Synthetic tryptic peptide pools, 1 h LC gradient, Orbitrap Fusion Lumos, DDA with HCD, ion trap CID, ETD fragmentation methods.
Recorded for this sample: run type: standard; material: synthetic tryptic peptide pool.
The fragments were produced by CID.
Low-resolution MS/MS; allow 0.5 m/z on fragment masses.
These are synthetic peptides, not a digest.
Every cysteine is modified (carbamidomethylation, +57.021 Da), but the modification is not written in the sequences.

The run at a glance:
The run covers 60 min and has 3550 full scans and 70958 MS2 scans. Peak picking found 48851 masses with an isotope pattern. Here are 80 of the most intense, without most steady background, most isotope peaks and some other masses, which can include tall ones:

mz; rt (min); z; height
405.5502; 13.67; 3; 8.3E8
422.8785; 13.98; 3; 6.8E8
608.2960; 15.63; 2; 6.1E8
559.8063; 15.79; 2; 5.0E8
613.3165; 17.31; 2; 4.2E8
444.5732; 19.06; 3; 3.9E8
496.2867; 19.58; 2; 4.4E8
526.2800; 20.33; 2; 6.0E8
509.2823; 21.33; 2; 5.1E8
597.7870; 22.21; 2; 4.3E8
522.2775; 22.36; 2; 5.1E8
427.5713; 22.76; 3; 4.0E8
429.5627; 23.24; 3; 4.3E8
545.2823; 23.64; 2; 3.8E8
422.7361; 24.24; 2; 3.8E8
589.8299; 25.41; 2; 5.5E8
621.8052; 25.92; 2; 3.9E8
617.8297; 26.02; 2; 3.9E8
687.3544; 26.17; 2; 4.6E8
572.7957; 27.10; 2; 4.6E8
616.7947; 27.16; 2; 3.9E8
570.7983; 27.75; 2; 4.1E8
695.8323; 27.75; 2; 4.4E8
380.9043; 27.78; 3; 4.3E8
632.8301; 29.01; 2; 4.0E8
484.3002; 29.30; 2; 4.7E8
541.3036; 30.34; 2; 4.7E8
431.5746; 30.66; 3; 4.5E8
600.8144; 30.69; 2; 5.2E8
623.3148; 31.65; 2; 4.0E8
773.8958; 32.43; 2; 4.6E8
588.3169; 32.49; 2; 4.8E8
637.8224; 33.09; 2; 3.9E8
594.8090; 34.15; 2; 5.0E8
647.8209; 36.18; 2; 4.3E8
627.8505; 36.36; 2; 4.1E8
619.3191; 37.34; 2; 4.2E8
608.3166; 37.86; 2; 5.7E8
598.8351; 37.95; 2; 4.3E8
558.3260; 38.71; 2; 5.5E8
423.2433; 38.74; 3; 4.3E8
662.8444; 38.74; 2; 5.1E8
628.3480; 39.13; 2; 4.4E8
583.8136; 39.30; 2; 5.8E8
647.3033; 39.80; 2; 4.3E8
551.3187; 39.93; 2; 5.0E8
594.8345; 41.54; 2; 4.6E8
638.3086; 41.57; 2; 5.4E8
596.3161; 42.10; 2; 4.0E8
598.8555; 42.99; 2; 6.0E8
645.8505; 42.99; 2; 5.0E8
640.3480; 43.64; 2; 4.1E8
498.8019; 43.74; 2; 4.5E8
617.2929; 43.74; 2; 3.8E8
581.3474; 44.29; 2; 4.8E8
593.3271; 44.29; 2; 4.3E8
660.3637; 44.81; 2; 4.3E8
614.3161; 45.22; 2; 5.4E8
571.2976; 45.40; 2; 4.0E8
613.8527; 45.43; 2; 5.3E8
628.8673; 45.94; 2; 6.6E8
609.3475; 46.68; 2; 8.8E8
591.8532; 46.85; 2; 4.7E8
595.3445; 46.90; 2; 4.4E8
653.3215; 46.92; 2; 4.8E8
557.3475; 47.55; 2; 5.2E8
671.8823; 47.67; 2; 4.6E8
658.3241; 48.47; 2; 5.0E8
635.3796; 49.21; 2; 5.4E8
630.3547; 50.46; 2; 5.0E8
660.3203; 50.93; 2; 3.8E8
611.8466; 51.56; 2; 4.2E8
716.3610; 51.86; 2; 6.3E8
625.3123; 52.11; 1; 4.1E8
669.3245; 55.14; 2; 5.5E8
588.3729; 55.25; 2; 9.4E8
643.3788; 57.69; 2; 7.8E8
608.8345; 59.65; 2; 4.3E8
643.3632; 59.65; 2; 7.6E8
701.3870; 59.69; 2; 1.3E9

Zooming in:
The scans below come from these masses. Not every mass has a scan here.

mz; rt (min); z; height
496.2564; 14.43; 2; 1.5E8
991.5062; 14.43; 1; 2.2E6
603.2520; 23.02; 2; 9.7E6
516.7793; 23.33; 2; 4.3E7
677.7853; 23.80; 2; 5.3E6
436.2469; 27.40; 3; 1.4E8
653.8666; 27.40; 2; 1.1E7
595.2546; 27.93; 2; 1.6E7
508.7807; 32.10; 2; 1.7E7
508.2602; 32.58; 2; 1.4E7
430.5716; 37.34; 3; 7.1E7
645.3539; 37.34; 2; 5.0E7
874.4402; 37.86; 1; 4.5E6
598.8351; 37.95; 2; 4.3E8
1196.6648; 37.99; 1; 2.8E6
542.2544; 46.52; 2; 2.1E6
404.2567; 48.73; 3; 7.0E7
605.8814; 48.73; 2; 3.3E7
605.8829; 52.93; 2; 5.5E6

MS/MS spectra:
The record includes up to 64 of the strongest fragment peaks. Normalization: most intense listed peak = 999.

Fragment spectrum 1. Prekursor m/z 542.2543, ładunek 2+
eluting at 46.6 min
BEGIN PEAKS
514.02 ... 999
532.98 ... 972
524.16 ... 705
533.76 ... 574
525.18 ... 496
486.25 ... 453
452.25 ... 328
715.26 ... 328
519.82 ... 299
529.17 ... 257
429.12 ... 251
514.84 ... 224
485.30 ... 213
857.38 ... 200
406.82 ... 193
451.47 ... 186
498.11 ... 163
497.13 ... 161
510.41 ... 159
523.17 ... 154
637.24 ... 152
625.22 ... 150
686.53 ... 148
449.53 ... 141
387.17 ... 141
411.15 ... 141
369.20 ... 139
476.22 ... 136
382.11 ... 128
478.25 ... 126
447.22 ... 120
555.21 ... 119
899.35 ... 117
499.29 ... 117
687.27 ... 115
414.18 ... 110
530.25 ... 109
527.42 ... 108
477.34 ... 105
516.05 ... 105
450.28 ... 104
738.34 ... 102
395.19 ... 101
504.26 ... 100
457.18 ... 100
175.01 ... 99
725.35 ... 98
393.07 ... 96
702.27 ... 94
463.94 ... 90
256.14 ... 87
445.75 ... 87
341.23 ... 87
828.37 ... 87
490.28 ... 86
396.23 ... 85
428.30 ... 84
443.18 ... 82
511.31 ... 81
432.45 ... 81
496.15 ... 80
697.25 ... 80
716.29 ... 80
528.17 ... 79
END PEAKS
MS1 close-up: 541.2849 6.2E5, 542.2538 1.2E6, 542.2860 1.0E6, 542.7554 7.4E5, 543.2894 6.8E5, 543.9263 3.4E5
Putative peptide: NACLTHPDR
Certainty: near certain, 99%
Other candidates: none close
Ion assignments: y1 (175.01), y3 (387.17), y4 (524.16), y5 (625.22), y6 (738.34), y8^2+ (485.30), b6 (697.25), y3-H2O (369.20), precursor-H2O^2+ (532.98)

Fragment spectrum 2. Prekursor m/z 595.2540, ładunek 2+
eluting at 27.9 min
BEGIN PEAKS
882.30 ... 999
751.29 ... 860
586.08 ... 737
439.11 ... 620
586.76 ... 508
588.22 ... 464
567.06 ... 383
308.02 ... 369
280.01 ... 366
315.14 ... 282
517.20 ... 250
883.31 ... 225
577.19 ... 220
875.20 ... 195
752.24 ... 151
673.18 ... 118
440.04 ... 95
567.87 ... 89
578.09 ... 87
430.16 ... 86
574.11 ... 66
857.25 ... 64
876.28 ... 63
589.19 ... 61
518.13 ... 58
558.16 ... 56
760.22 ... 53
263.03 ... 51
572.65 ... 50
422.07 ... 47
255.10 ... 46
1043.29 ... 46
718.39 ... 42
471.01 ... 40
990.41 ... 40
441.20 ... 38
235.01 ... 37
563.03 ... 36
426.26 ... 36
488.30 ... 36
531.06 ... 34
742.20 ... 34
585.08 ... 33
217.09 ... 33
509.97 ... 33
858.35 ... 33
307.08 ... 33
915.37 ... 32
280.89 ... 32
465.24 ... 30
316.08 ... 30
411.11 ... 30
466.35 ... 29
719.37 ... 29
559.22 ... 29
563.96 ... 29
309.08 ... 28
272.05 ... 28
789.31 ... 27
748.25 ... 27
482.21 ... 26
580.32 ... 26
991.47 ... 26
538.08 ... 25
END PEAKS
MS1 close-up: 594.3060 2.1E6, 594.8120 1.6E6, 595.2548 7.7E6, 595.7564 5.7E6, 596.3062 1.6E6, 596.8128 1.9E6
Putative peptide: CFMYASDPAK
Certainty: near certain, 99%
Other candidates: none close
Ion assignments: y3 (315.14), y4 (430.16), y5 (517.20), y6 (588.22), y7 (751.29), y8 (882.30), b2 (308.02), b3 (439.11), b5 (673.18), b6 (760.22), b7 (875.20), b9 (1043.29), b6-H2O (742.20), b7-H2O (857.25), a2 (280.01), a3 (411.11), a4 (574.11), precursor-H2O^2+ (586.08), b3 isotope (440.04), y5 isotope (518.13), y6 isotope (589.19), y7 isotope (752.24), b7-H2O isotope (858.35), b7 isotope (876.28), y8 isotope (883.31)

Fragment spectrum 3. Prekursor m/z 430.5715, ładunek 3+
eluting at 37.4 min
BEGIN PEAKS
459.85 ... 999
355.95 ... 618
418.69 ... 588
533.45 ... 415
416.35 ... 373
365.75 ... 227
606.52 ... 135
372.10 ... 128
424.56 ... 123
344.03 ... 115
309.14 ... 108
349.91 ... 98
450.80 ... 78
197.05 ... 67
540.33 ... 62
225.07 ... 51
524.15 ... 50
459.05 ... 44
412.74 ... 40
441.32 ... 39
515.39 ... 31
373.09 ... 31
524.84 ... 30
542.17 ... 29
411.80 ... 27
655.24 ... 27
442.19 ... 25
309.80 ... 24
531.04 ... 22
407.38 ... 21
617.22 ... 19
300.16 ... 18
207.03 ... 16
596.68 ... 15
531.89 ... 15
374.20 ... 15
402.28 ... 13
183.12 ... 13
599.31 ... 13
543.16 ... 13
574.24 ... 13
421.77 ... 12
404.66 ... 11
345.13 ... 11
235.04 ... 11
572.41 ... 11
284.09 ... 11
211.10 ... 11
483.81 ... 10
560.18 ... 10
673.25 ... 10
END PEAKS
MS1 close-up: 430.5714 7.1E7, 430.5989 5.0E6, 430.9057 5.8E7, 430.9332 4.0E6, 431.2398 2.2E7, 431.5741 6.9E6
Putative peptide: (-17.03)-QLFSTLPVHHK
Certainty: near certain, 99%
Other candidates: none close
Ion assignments: y5^2+ (309.14), y6^2+ (365.75), y7^2+ (416.35), y8^2+ (459.85), y9^2+ (533.45), y9^3+ (355.95), b2 (225.07), b3 (372.10), b4 (459.05), y9-H2O^3+ (349.91), b5-H2O (542.17), b6-H2O (655.24), a2 (197.05), a3 (344.03), precursor-H2O^3+ (424.56), b3 isotope (373.09), b5-H2O isotope (543.16)

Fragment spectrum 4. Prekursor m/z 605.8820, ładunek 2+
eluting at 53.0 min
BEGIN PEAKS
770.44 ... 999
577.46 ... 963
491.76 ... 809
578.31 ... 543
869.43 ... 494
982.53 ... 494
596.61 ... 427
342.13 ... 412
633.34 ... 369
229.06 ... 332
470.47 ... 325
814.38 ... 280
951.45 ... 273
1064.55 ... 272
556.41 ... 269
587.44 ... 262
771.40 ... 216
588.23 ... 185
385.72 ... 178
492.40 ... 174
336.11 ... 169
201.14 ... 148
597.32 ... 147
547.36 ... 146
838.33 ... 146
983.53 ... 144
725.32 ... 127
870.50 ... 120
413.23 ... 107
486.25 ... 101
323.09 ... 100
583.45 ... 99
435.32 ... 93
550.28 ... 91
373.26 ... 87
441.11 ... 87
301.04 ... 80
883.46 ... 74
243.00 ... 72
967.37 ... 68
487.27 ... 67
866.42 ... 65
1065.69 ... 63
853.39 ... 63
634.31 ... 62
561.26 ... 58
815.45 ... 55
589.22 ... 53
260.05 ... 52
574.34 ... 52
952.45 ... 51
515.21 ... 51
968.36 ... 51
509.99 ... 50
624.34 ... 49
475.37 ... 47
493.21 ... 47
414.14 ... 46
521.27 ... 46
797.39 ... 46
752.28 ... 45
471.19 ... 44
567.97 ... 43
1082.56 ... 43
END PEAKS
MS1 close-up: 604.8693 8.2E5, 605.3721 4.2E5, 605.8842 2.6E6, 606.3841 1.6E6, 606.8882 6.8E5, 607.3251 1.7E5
Putative peptide: VELVHFLLLK
Certainty: near certain, 99%
Other candidates: none close
Ion assignments: y2 (260.05), y3 (373.26), y4 (486.25), y5 (633.34), y6 (770.44), y6^2+ (385.72), y7 (869.43), y7^2+ (435.32), y8 (982.53), y8^2+ (491.76), y9^2+ (556.41), b2 (229.06), b3 (342.13), b4 (441.11), b6 (725.32), b7 (838.33), b8 (951.45), b9 (1064.55), y2-NH3 (243.00), y9-H2O^2+ (547.36), b5-NH3 (561.26), a2 (201.14), a4 (413.23), a5 (550.28), precursor-H2O^2+ (596.61), y5 isotope (634.31), y6 isotope (771.40), y7 isotope (870.50), b8 isotope (952.45), y8 isotope (983.53), b9 isotope (1065.69)

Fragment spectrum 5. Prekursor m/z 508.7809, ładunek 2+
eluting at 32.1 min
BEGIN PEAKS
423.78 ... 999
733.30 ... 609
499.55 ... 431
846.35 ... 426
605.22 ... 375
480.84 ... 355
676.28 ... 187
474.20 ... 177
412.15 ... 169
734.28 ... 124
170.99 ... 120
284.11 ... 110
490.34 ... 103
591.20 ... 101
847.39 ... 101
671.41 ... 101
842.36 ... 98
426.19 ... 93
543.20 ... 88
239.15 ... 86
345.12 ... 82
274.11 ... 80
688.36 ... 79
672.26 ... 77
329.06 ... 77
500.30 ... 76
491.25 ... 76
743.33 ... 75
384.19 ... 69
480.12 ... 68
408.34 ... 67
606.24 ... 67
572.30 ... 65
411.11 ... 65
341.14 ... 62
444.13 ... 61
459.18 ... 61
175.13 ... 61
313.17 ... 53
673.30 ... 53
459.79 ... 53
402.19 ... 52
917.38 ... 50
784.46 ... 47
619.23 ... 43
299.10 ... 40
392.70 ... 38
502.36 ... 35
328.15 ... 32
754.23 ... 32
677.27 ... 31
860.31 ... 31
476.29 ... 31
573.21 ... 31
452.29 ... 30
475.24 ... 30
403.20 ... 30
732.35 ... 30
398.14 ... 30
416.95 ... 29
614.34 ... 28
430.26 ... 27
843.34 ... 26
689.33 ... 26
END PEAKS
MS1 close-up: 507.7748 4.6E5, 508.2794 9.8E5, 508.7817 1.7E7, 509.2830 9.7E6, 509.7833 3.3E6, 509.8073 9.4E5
Putative peptide: VALGAMEAVR
Certainty: near certain, 99%
Other candidates: none close
Ion assignments: y1 (175.13), y2 (274.11), y3 (345.12), y4 (474.20), y5 (605.22), y6 (676.28), y7 (733.30), y8 (846.35), y8^2+ (423.78), y9 (917.38), y9^2+ (459.18), b2 (170.99), b3 (284.11), b4 (341.14), b5 (412.15), b6 (543.20), b7 (672.26), b8 (743.33), b9 (842.36), y3-NH3 (328.15), a4 (313.17), a5 (384.19), precursor-H2O^2+ (499.55), y4 isotope (475.24), y5 isotope (606.24), y6 isotope (677.27), y7 isotope (734.28), b9 isotope (843.34), y8 isotope (847.39)

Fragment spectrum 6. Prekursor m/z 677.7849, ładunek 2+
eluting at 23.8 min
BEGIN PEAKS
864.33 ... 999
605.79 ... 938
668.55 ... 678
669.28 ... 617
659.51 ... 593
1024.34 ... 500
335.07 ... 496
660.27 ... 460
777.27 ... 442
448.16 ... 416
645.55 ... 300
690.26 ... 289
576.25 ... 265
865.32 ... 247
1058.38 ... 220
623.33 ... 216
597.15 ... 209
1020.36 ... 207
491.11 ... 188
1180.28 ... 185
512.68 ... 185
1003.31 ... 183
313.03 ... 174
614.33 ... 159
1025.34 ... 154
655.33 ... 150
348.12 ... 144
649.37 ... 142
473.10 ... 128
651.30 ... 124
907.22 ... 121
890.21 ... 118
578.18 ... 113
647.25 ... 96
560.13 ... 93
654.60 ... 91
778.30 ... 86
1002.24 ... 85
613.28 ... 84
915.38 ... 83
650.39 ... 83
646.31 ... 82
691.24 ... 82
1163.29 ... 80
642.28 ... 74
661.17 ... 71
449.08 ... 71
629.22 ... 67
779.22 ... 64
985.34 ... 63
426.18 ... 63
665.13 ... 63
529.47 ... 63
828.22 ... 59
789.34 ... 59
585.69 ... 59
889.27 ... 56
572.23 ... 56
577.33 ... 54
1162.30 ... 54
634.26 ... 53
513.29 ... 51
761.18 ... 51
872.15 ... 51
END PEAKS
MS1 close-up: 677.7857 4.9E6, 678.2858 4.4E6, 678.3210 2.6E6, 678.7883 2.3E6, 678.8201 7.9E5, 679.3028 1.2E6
Putative peptide: GSWCSSNQLCR
Certainty: near certain, 99%
Other candidates: none close
Ion assignments: y2 (335.07), y3 (448.16), y4 (576.25), y5 (690.26), y6 (777.27), y7 (864.33), y8 (1024.34), y8^2+ (512.68), y9^2+ (605.79), y10^2+ (649.37), b4 (491.11), b5 (578.18), b6 (665.13), b7 (779.22), b8 (907.22), b9 (1020.36), b10 (1180.28), b3-H2O (313.03), b4-H2O (473.10), b5-H2O (560.13), b6-H2O (647.25), b7-H2O (761.18), b8-H2O (889.27), b8-NH3 (890.21), b9-NH3 (1003.31), b10-H2O (1162.30), b10-NH3 (1163.29), precursor-H2O^2+ (668.55), y3 isotope (449.08), y4 isotope (577.33), y5 isotope (691.24), y6 isotope (778.30), y7 isotope (865.32), y8 isotope (1025.34)

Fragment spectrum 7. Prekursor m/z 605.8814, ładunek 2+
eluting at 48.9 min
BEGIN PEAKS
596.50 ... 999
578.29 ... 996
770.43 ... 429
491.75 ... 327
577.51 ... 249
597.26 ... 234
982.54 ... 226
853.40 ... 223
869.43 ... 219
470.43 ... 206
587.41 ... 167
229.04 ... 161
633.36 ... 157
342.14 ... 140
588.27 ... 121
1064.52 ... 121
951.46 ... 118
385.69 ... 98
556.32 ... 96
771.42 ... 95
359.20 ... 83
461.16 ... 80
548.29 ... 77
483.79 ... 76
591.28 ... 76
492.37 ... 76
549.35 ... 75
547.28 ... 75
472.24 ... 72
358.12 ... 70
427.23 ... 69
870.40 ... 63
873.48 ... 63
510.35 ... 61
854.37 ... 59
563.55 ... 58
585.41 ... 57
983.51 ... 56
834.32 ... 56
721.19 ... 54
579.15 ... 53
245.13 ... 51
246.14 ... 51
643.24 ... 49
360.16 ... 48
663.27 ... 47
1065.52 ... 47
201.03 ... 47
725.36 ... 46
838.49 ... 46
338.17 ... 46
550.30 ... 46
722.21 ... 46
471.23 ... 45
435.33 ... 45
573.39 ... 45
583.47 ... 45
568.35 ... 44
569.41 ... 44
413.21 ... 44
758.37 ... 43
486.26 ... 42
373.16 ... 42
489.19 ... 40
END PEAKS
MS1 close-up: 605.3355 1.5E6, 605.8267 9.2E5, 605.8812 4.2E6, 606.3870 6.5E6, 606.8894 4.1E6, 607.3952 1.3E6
Same precursor as scan 4, but 4 min earlier. Recurring here: that scan's y5, y6, y6^2+, y7, y7^2+, y8, y8^2+ and y9^2+.
Putative peptide: VELVHFLLLK
Certainty: near certain, 99%
Other candidates: none close
Ion assignments: y3 (373.16), y4 (486.26), y5 (633.36), y6 (770.43), y6^2+ (385.69), y7 (869.43), y7^2+ (435.33), y8 (982.54), y8^2+ (491.75), y9^2+ (556.32), b2 (229.04), b3 (342.14), b5 (578.29), b6 (725.36), b7 (838.49), b8 (951.46), b9 (1064.52), a2 (201.03), a4 (413.21), precursor-H2O^2+ (596.50), b5 isotope (579.15), y6 isotope (771.42), y7 isotope (870.40), y8 isotope (983.51), b9 isotope (1065.52)

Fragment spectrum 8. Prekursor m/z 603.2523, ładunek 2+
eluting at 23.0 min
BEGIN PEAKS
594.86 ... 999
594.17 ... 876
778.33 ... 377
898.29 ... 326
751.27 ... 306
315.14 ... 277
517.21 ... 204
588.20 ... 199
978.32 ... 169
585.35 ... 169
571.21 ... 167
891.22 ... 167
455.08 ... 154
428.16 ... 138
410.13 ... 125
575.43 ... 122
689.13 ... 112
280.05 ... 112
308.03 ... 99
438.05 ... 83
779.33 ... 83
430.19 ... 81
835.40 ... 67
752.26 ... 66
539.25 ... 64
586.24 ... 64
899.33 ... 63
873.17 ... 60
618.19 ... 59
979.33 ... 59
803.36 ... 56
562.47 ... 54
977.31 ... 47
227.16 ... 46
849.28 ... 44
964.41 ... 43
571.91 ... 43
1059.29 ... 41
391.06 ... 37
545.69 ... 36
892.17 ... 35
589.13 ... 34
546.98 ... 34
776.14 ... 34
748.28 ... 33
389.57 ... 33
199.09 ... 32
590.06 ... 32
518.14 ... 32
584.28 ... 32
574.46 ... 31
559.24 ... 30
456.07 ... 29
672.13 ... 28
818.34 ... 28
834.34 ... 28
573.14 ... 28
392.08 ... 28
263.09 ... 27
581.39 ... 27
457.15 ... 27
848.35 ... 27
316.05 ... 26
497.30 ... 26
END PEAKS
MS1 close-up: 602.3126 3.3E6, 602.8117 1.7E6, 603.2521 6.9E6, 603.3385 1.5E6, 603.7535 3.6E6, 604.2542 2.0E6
Compared with scan 2, this peptide measures about 16.00 Da heavier. Recurring here: scan 2's b2, y3, y4, y5, y6 and y7. Shifted by that mass: scan 2's b3 to 455.08, b5 to 689.13, b6 to 776.14, b7 to 891.22, b9 to 1059.29.
Putative peptide: CFM(+15.99)YASDPAK
Certainty: near certain, 99%
Other candidates: none close
Ion assignments: y3 (315.14), y4 (430.19), y5 (517.21), y6 (588.20), y7 (751.27), y8 (898.29), b2 (308.03), b3 (455.08), b4 (618.19), b5 (689.13), b6 (776.14), b7 (891.22), b9 (1059.29), y6-NH3 (571.21), b3-NH3 (438.05), b7-H2O (873.17), a2 (280.05), precursor-H2O^2+ (594.17), b3 isotope (456.07), y5 isotope (518.14), y6 isotope (589.13), y7 isotope (752.26), b7 isotope (892.17), y8 isotope (899.33)

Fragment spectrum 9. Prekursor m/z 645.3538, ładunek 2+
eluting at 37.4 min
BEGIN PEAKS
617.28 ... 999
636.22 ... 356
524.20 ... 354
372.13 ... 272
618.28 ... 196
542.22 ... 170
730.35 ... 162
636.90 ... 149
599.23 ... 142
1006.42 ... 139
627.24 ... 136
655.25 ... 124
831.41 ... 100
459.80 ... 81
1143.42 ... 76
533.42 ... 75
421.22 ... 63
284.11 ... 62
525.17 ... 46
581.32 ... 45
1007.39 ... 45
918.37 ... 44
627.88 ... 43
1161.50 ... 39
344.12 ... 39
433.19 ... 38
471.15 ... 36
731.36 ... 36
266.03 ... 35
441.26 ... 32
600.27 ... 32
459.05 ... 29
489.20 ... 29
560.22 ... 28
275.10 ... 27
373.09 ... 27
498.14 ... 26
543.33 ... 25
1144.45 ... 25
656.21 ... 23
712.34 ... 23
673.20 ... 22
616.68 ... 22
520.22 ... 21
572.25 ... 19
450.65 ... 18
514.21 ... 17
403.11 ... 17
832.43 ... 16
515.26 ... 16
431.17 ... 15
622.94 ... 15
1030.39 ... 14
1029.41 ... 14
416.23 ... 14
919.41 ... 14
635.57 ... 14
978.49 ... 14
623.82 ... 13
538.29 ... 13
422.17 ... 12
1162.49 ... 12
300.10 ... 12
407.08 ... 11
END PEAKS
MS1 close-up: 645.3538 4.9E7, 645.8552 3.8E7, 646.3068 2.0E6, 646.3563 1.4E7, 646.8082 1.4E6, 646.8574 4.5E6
The same neutral mass as scan 3, in a different charge state and at about the same time. Recurring here: scan 3's b3, b4, y8^2+ and y9^2+.
Putative peptide: (-17.03)-QLFSTLPVHHK
Certainty: near certain, 99%
Other candidates: none close
Ion assignments: y2 (284.11), y3 (421.22), y4 (520.22), y5 (617.28), y6 (730.35), y7 (831.41), y8 (918.37), y8^2+ (459.80), y9^2+ (533.42), b3 (372.13), b4 (459.05), b5 (560.22), b6 (673.20), b9 (1006.42), b10 (1143.42), y2-H2O (266.03), y5-H2O (599.23), y6-H2O (712.34), y9-H2O^2+ (524.20), y10-NH3 (1161.50), b4-H2O (441.26), b5-H2O (542.22), b6-H2O (655.25), a3 (344.12), precursor-H2O^2+ (636.22), b3 isotope (373.09), y3 isotope (422.17), y5 isotope (618.28), y6 isotope (731.36), y7 isotope (832.43), y8 isotope (919.41), b9 isotope (1007.39), b10 isotope (1144.45), y10-NH3 isotope (1162.49)

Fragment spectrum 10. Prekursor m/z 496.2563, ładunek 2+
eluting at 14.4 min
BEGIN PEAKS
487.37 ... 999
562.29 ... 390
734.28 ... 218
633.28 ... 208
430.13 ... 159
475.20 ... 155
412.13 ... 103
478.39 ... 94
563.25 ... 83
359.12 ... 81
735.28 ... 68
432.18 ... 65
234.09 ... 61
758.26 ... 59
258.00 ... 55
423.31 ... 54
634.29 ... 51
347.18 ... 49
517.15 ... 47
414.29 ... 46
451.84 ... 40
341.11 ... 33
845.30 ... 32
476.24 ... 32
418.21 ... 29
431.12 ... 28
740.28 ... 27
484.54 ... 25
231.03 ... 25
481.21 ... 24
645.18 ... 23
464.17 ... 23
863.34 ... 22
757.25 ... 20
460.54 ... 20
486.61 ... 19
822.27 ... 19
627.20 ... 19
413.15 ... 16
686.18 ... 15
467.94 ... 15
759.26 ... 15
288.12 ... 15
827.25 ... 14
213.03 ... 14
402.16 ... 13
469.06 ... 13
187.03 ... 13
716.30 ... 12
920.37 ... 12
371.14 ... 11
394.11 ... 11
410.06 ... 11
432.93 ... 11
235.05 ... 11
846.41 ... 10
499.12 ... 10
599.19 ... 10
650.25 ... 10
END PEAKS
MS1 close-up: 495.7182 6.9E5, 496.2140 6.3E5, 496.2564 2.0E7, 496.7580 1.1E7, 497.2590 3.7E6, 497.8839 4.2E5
Putative peptide: AGETASGALSK
Certainty: near certain, 99%
Other candidates: none close
Ion assignments: y2 (234.09), y3 (347.18), y4 (418.21), y5 (475.20), y6 (562.29), y7 (633.28), y8 (734.28), y9 (863.34), y9^2+ (432.18), b3 (258.00), b4 (359.12), b5 (430.13), b6 (517.15), b8 (645.18), b9 (758.26), b10 (845.30), b4-H2O (341.11), b5-H2O (412.13), b9-H2O (740.28), precursor-H2O^2+ (487.37), b5-H2O isotope (413.15), b5 isotope (431.12), y5 isotope (476.24), y6 isotope (563.25), y7 isotope (634.29), y8 isotope (735.28), b9 isotope (759.26)

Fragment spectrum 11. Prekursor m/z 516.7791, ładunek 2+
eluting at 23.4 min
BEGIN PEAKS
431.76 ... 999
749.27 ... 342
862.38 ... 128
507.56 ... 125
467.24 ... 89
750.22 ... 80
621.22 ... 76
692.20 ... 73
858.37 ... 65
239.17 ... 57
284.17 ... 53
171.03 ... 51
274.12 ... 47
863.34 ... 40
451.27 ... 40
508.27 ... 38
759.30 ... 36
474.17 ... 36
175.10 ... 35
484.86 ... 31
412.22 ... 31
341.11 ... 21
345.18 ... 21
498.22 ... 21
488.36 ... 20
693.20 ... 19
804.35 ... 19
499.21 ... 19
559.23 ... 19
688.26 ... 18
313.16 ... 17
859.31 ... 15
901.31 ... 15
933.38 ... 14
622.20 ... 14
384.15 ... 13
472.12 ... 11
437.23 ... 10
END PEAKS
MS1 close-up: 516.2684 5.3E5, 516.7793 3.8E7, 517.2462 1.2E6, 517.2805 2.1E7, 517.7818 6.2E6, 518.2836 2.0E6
Relative to scan 5, this peptide measures about 16.00 Da heavier. Recurring here: scan 5's b2, b3, b4, b5, y1, y2, y3 and y4. Shifted by that mass: scan 5's b6 to 559.23, b7 to 688.26, b8 to 759.30, b9 to 858.37, y5 to 621.22.
Putative peptide: VALGAM(+15.99)EAVR
Certainty: near certain, 99%
Other candidates: none close
Ion assignments: y1 (175.10), y2 (274.12), y3 (345.18), y4 (474.17), y5 (621.22), y6 (692.20), y7 (749.27), y8 (862.38), y8^2+ (431.76), y9^2+ (467.24), b2 (171.03), b3 (284.17), b4 (341.11), b5 (412.22), b6 (559.23), b7 (688.26), b8 (759.30), b9 (858.37), precursor-H2O^2+ (507.56), y5 isotope (622.20), y6 isotope (693.20), y7 isotope (750.22), b9 isotope (859.31), y8 isotope (863.34)

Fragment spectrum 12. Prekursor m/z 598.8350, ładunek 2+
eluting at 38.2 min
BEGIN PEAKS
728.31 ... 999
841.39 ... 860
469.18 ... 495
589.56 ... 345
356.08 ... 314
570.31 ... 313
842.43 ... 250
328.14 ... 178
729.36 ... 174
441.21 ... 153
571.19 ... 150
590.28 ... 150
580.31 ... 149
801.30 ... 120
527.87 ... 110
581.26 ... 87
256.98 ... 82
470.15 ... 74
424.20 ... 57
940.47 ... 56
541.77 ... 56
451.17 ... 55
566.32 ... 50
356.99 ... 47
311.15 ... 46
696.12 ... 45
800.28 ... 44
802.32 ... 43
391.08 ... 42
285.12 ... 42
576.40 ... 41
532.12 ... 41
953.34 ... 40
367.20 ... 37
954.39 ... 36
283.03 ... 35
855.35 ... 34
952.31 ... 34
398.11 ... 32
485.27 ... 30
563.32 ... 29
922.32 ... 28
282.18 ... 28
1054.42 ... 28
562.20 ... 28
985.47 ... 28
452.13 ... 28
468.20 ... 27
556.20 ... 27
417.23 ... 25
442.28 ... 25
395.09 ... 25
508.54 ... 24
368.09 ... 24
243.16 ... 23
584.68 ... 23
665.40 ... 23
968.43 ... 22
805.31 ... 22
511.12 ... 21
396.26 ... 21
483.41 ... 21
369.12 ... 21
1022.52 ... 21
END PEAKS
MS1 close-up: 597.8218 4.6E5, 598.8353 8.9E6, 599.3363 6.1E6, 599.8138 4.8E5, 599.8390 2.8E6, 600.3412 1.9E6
Putative peptide: AAGGVLPVDLER
Certainty: near certain, 99%
Other candidates: none close
Ion assignments: y3 (417.23), y4 (532.12), y6 (728.31), y7 (841.39), y8 (940.47), y10 (1054.42), y10^2+ (527.87), b4 (256.98), b5 (356.08), b6 (469.18), b7 (566.32), b8 (665.40), b11 (1022.52), b6-H2O (451.17), a5 (328.14), a6 (441.21), precursor-H2O^2+ (589.56), b5 isotope (356.99), b6 isotope (470.15), y6 isotope (729.36), y7 isotope (842.43)

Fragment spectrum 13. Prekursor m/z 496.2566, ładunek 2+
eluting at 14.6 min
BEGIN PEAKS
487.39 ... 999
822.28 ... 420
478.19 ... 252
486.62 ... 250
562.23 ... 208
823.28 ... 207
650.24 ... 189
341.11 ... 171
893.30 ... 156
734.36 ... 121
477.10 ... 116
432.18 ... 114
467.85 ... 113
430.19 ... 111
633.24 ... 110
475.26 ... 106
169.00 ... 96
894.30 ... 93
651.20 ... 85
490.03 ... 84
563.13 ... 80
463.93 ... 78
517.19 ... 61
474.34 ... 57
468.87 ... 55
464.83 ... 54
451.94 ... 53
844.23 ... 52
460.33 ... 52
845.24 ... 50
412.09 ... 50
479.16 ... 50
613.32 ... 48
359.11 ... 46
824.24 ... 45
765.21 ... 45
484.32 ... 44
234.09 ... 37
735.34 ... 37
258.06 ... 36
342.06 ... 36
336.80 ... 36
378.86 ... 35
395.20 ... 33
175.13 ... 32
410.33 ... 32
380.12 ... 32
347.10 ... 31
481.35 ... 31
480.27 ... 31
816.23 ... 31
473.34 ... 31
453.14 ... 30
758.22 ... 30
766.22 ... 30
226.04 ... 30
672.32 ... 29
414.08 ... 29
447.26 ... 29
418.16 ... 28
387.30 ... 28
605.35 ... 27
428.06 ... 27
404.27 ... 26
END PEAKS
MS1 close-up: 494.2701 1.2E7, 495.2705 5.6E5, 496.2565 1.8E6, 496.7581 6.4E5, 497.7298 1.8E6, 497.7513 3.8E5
Same precursor as scan 10 and at about the same time. Shared peaks include that scan's y2, y3, y4, y5, y6, y7, y8 and y9^2+.
Putative peptide: AGETASGALSK
Certainty: near certain, 99%
Other candidates: none close
Ion assignments: y2 (234.09), y3 (347.10), y4 (418.16), y5 (475.26), y6 (562.23), y7 (633.24), y8 (734.36), y9^2+ (432.18), b3 (258.06), b4 (359.11), b5 (430.19), b6 (517.19), b4-H2O (341.11), b5-H2O (412.09), precursor-H2O^2+ (487.39), y6 isotope (563.13), y8 isotope (735.34)

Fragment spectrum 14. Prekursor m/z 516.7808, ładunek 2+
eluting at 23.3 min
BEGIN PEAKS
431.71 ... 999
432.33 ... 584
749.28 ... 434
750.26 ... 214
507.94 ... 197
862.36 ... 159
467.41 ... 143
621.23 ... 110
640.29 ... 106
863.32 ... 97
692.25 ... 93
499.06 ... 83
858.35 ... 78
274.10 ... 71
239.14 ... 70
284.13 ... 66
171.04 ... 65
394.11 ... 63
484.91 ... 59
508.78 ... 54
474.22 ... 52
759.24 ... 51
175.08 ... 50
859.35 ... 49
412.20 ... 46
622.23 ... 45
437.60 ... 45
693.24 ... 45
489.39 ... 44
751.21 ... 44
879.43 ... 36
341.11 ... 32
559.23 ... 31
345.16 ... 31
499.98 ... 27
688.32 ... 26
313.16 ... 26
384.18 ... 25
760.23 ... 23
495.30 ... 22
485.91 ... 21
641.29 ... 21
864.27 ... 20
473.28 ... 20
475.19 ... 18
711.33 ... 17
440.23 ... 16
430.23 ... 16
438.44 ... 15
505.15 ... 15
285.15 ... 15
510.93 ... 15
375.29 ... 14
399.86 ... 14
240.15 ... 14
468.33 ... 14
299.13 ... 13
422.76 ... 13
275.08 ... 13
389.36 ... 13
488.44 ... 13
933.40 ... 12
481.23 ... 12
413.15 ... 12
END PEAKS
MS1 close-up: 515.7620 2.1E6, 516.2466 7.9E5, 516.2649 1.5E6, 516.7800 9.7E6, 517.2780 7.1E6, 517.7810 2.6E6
Same precursor as scan 11 and at about the same time. Recurring here: that scan's y3, y4, y5, y6, y7, y8, y8^2+ and y9^2+.
Putative peptide: VALGAM(+15.99)EAVR
Certainty: near certain, 99%
Other candidates: none close
Ion assignments: y1 (175.08), y2 (274.10), y3 (345.16), y4 (474.22), y5 (621.23), y6 (692.25), y7 (749.28), y8 (862.36), y8^2+ (431.71), y9^2+ (467.41), b2 (171.04), b3 (284.13), b4 (341.11), b5 (412.20), b6 (559.23), b7 (688.32), b8 (759.24), b9 (858.35), b5-H2O (394.11), a4 (313.16), a5 (384.18), precursor-H2O^2+ (507.94), b5 isotope (413.15), y4 isotope (475.19), y5 isotope (622.23), y6 isotope (693.24), y7 isotope (750.26), b8 isotope (760.23), b9 isotope (859.35), y8 isotope (863.32)

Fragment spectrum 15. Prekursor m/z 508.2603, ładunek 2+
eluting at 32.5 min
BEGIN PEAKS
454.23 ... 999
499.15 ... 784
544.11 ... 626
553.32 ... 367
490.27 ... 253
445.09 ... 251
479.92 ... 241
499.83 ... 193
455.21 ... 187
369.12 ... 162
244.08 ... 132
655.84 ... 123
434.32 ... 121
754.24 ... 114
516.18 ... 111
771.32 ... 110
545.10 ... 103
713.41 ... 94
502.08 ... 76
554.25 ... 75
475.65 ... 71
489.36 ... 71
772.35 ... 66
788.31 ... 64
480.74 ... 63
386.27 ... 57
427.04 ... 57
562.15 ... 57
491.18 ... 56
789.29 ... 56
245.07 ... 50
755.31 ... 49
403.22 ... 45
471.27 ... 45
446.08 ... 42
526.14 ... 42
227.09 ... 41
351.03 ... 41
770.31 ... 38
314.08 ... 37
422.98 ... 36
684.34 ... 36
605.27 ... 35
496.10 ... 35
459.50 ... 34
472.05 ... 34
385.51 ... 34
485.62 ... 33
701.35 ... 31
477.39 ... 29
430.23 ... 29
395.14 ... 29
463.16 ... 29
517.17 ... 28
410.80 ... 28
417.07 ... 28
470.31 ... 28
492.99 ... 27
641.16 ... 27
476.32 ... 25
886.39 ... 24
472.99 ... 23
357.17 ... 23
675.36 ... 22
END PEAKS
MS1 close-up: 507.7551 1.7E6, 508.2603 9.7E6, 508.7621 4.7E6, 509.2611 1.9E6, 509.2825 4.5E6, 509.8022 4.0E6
Putative peptide: EDSMVPLPK
Certainty: near certain, 99%
Other candidates: none close
Ion assignments: y2 (244.08), y3 (357.17), y4 (454.23), y5 (553.32), y6 (684.34), y7 (771.32), y8 (886.39), b4 (463.16), b5 (562.15), b3-H2O (314.08), b4-H2O (445.09), b5-H2O (544.11), b6-H2O (641.16), b7-H2O (754.24), precursor-H2O^2+ (499.15), b4-H2O isotope (446.08), y4 isotope (455.21), b5-H2O isotope (545.10), y5 isotope (554.25), b7-H2O isotope (755.31)

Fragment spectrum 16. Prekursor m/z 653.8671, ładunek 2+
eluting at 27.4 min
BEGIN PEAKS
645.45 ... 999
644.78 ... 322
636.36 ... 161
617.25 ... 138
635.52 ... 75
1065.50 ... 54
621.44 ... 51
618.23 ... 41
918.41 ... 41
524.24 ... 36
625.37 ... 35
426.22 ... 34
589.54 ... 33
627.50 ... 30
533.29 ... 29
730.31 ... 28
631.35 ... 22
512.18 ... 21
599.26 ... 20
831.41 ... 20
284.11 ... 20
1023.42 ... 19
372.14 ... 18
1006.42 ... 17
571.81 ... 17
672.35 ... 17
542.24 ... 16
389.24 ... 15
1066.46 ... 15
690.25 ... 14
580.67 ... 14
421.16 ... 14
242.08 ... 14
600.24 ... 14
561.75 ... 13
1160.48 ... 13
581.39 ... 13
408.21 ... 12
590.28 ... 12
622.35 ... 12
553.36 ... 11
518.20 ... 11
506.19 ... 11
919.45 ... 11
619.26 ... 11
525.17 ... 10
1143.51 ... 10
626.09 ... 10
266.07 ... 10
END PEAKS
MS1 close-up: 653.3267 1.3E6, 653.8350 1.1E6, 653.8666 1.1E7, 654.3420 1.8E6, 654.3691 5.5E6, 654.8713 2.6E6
Against scan 9, the neutral mass is about 17.03 Da heavier. Shared peaks include scan 9's y5, y6, y8 and y9^2+.
Putative peptide: QLFSTLPVHHK
Certainty: near certain, 99%
Other candidates: none close
Ion assignments: y5 (617.25), y6 (730.31), y8 (918.41), y9 (1065.50), y9^2+ (533.29), b9^2+ (512.18), y5-H2O (599.26), y9-H2O^2+ (524.24), precursor-H2O^2+ (644.78), y5 isotope (618.23), y8 isotope (919.45), y9 isotope (1066.46)

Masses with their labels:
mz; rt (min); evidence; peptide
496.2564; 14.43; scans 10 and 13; AGETASGALSK
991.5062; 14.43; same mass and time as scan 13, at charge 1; AGETASGALSK
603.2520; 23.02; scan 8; CFM(+15.99)YASDPAK
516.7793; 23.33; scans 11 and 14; VALGAM(+15.99)EAVR
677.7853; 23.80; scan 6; GSWCSSNQLCR
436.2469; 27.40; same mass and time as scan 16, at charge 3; QLFSTLPVHHK
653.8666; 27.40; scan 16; QLFSTLPVHHK
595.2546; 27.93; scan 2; CFMYASDPAK
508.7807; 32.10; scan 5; VALGAMEAVR
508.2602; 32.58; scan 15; EDSMVPLPK
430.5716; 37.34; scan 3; (-17.03)-QLFSTLPVHHK
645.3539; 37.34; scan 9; (-17.03)-QLFSTLPVHHK
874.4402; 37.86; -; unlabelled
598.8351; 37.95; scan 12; AAGGVLPVDLER
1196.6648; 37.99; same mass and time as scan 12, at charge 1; AAGGVLPVDLER
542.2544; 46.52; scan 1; NACLTHPDR
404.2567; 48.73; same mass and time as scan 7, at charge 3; VELVHFLLLK
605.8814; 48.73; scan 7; VELVHFLLLK
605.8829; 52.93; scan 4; VELVHFLLLK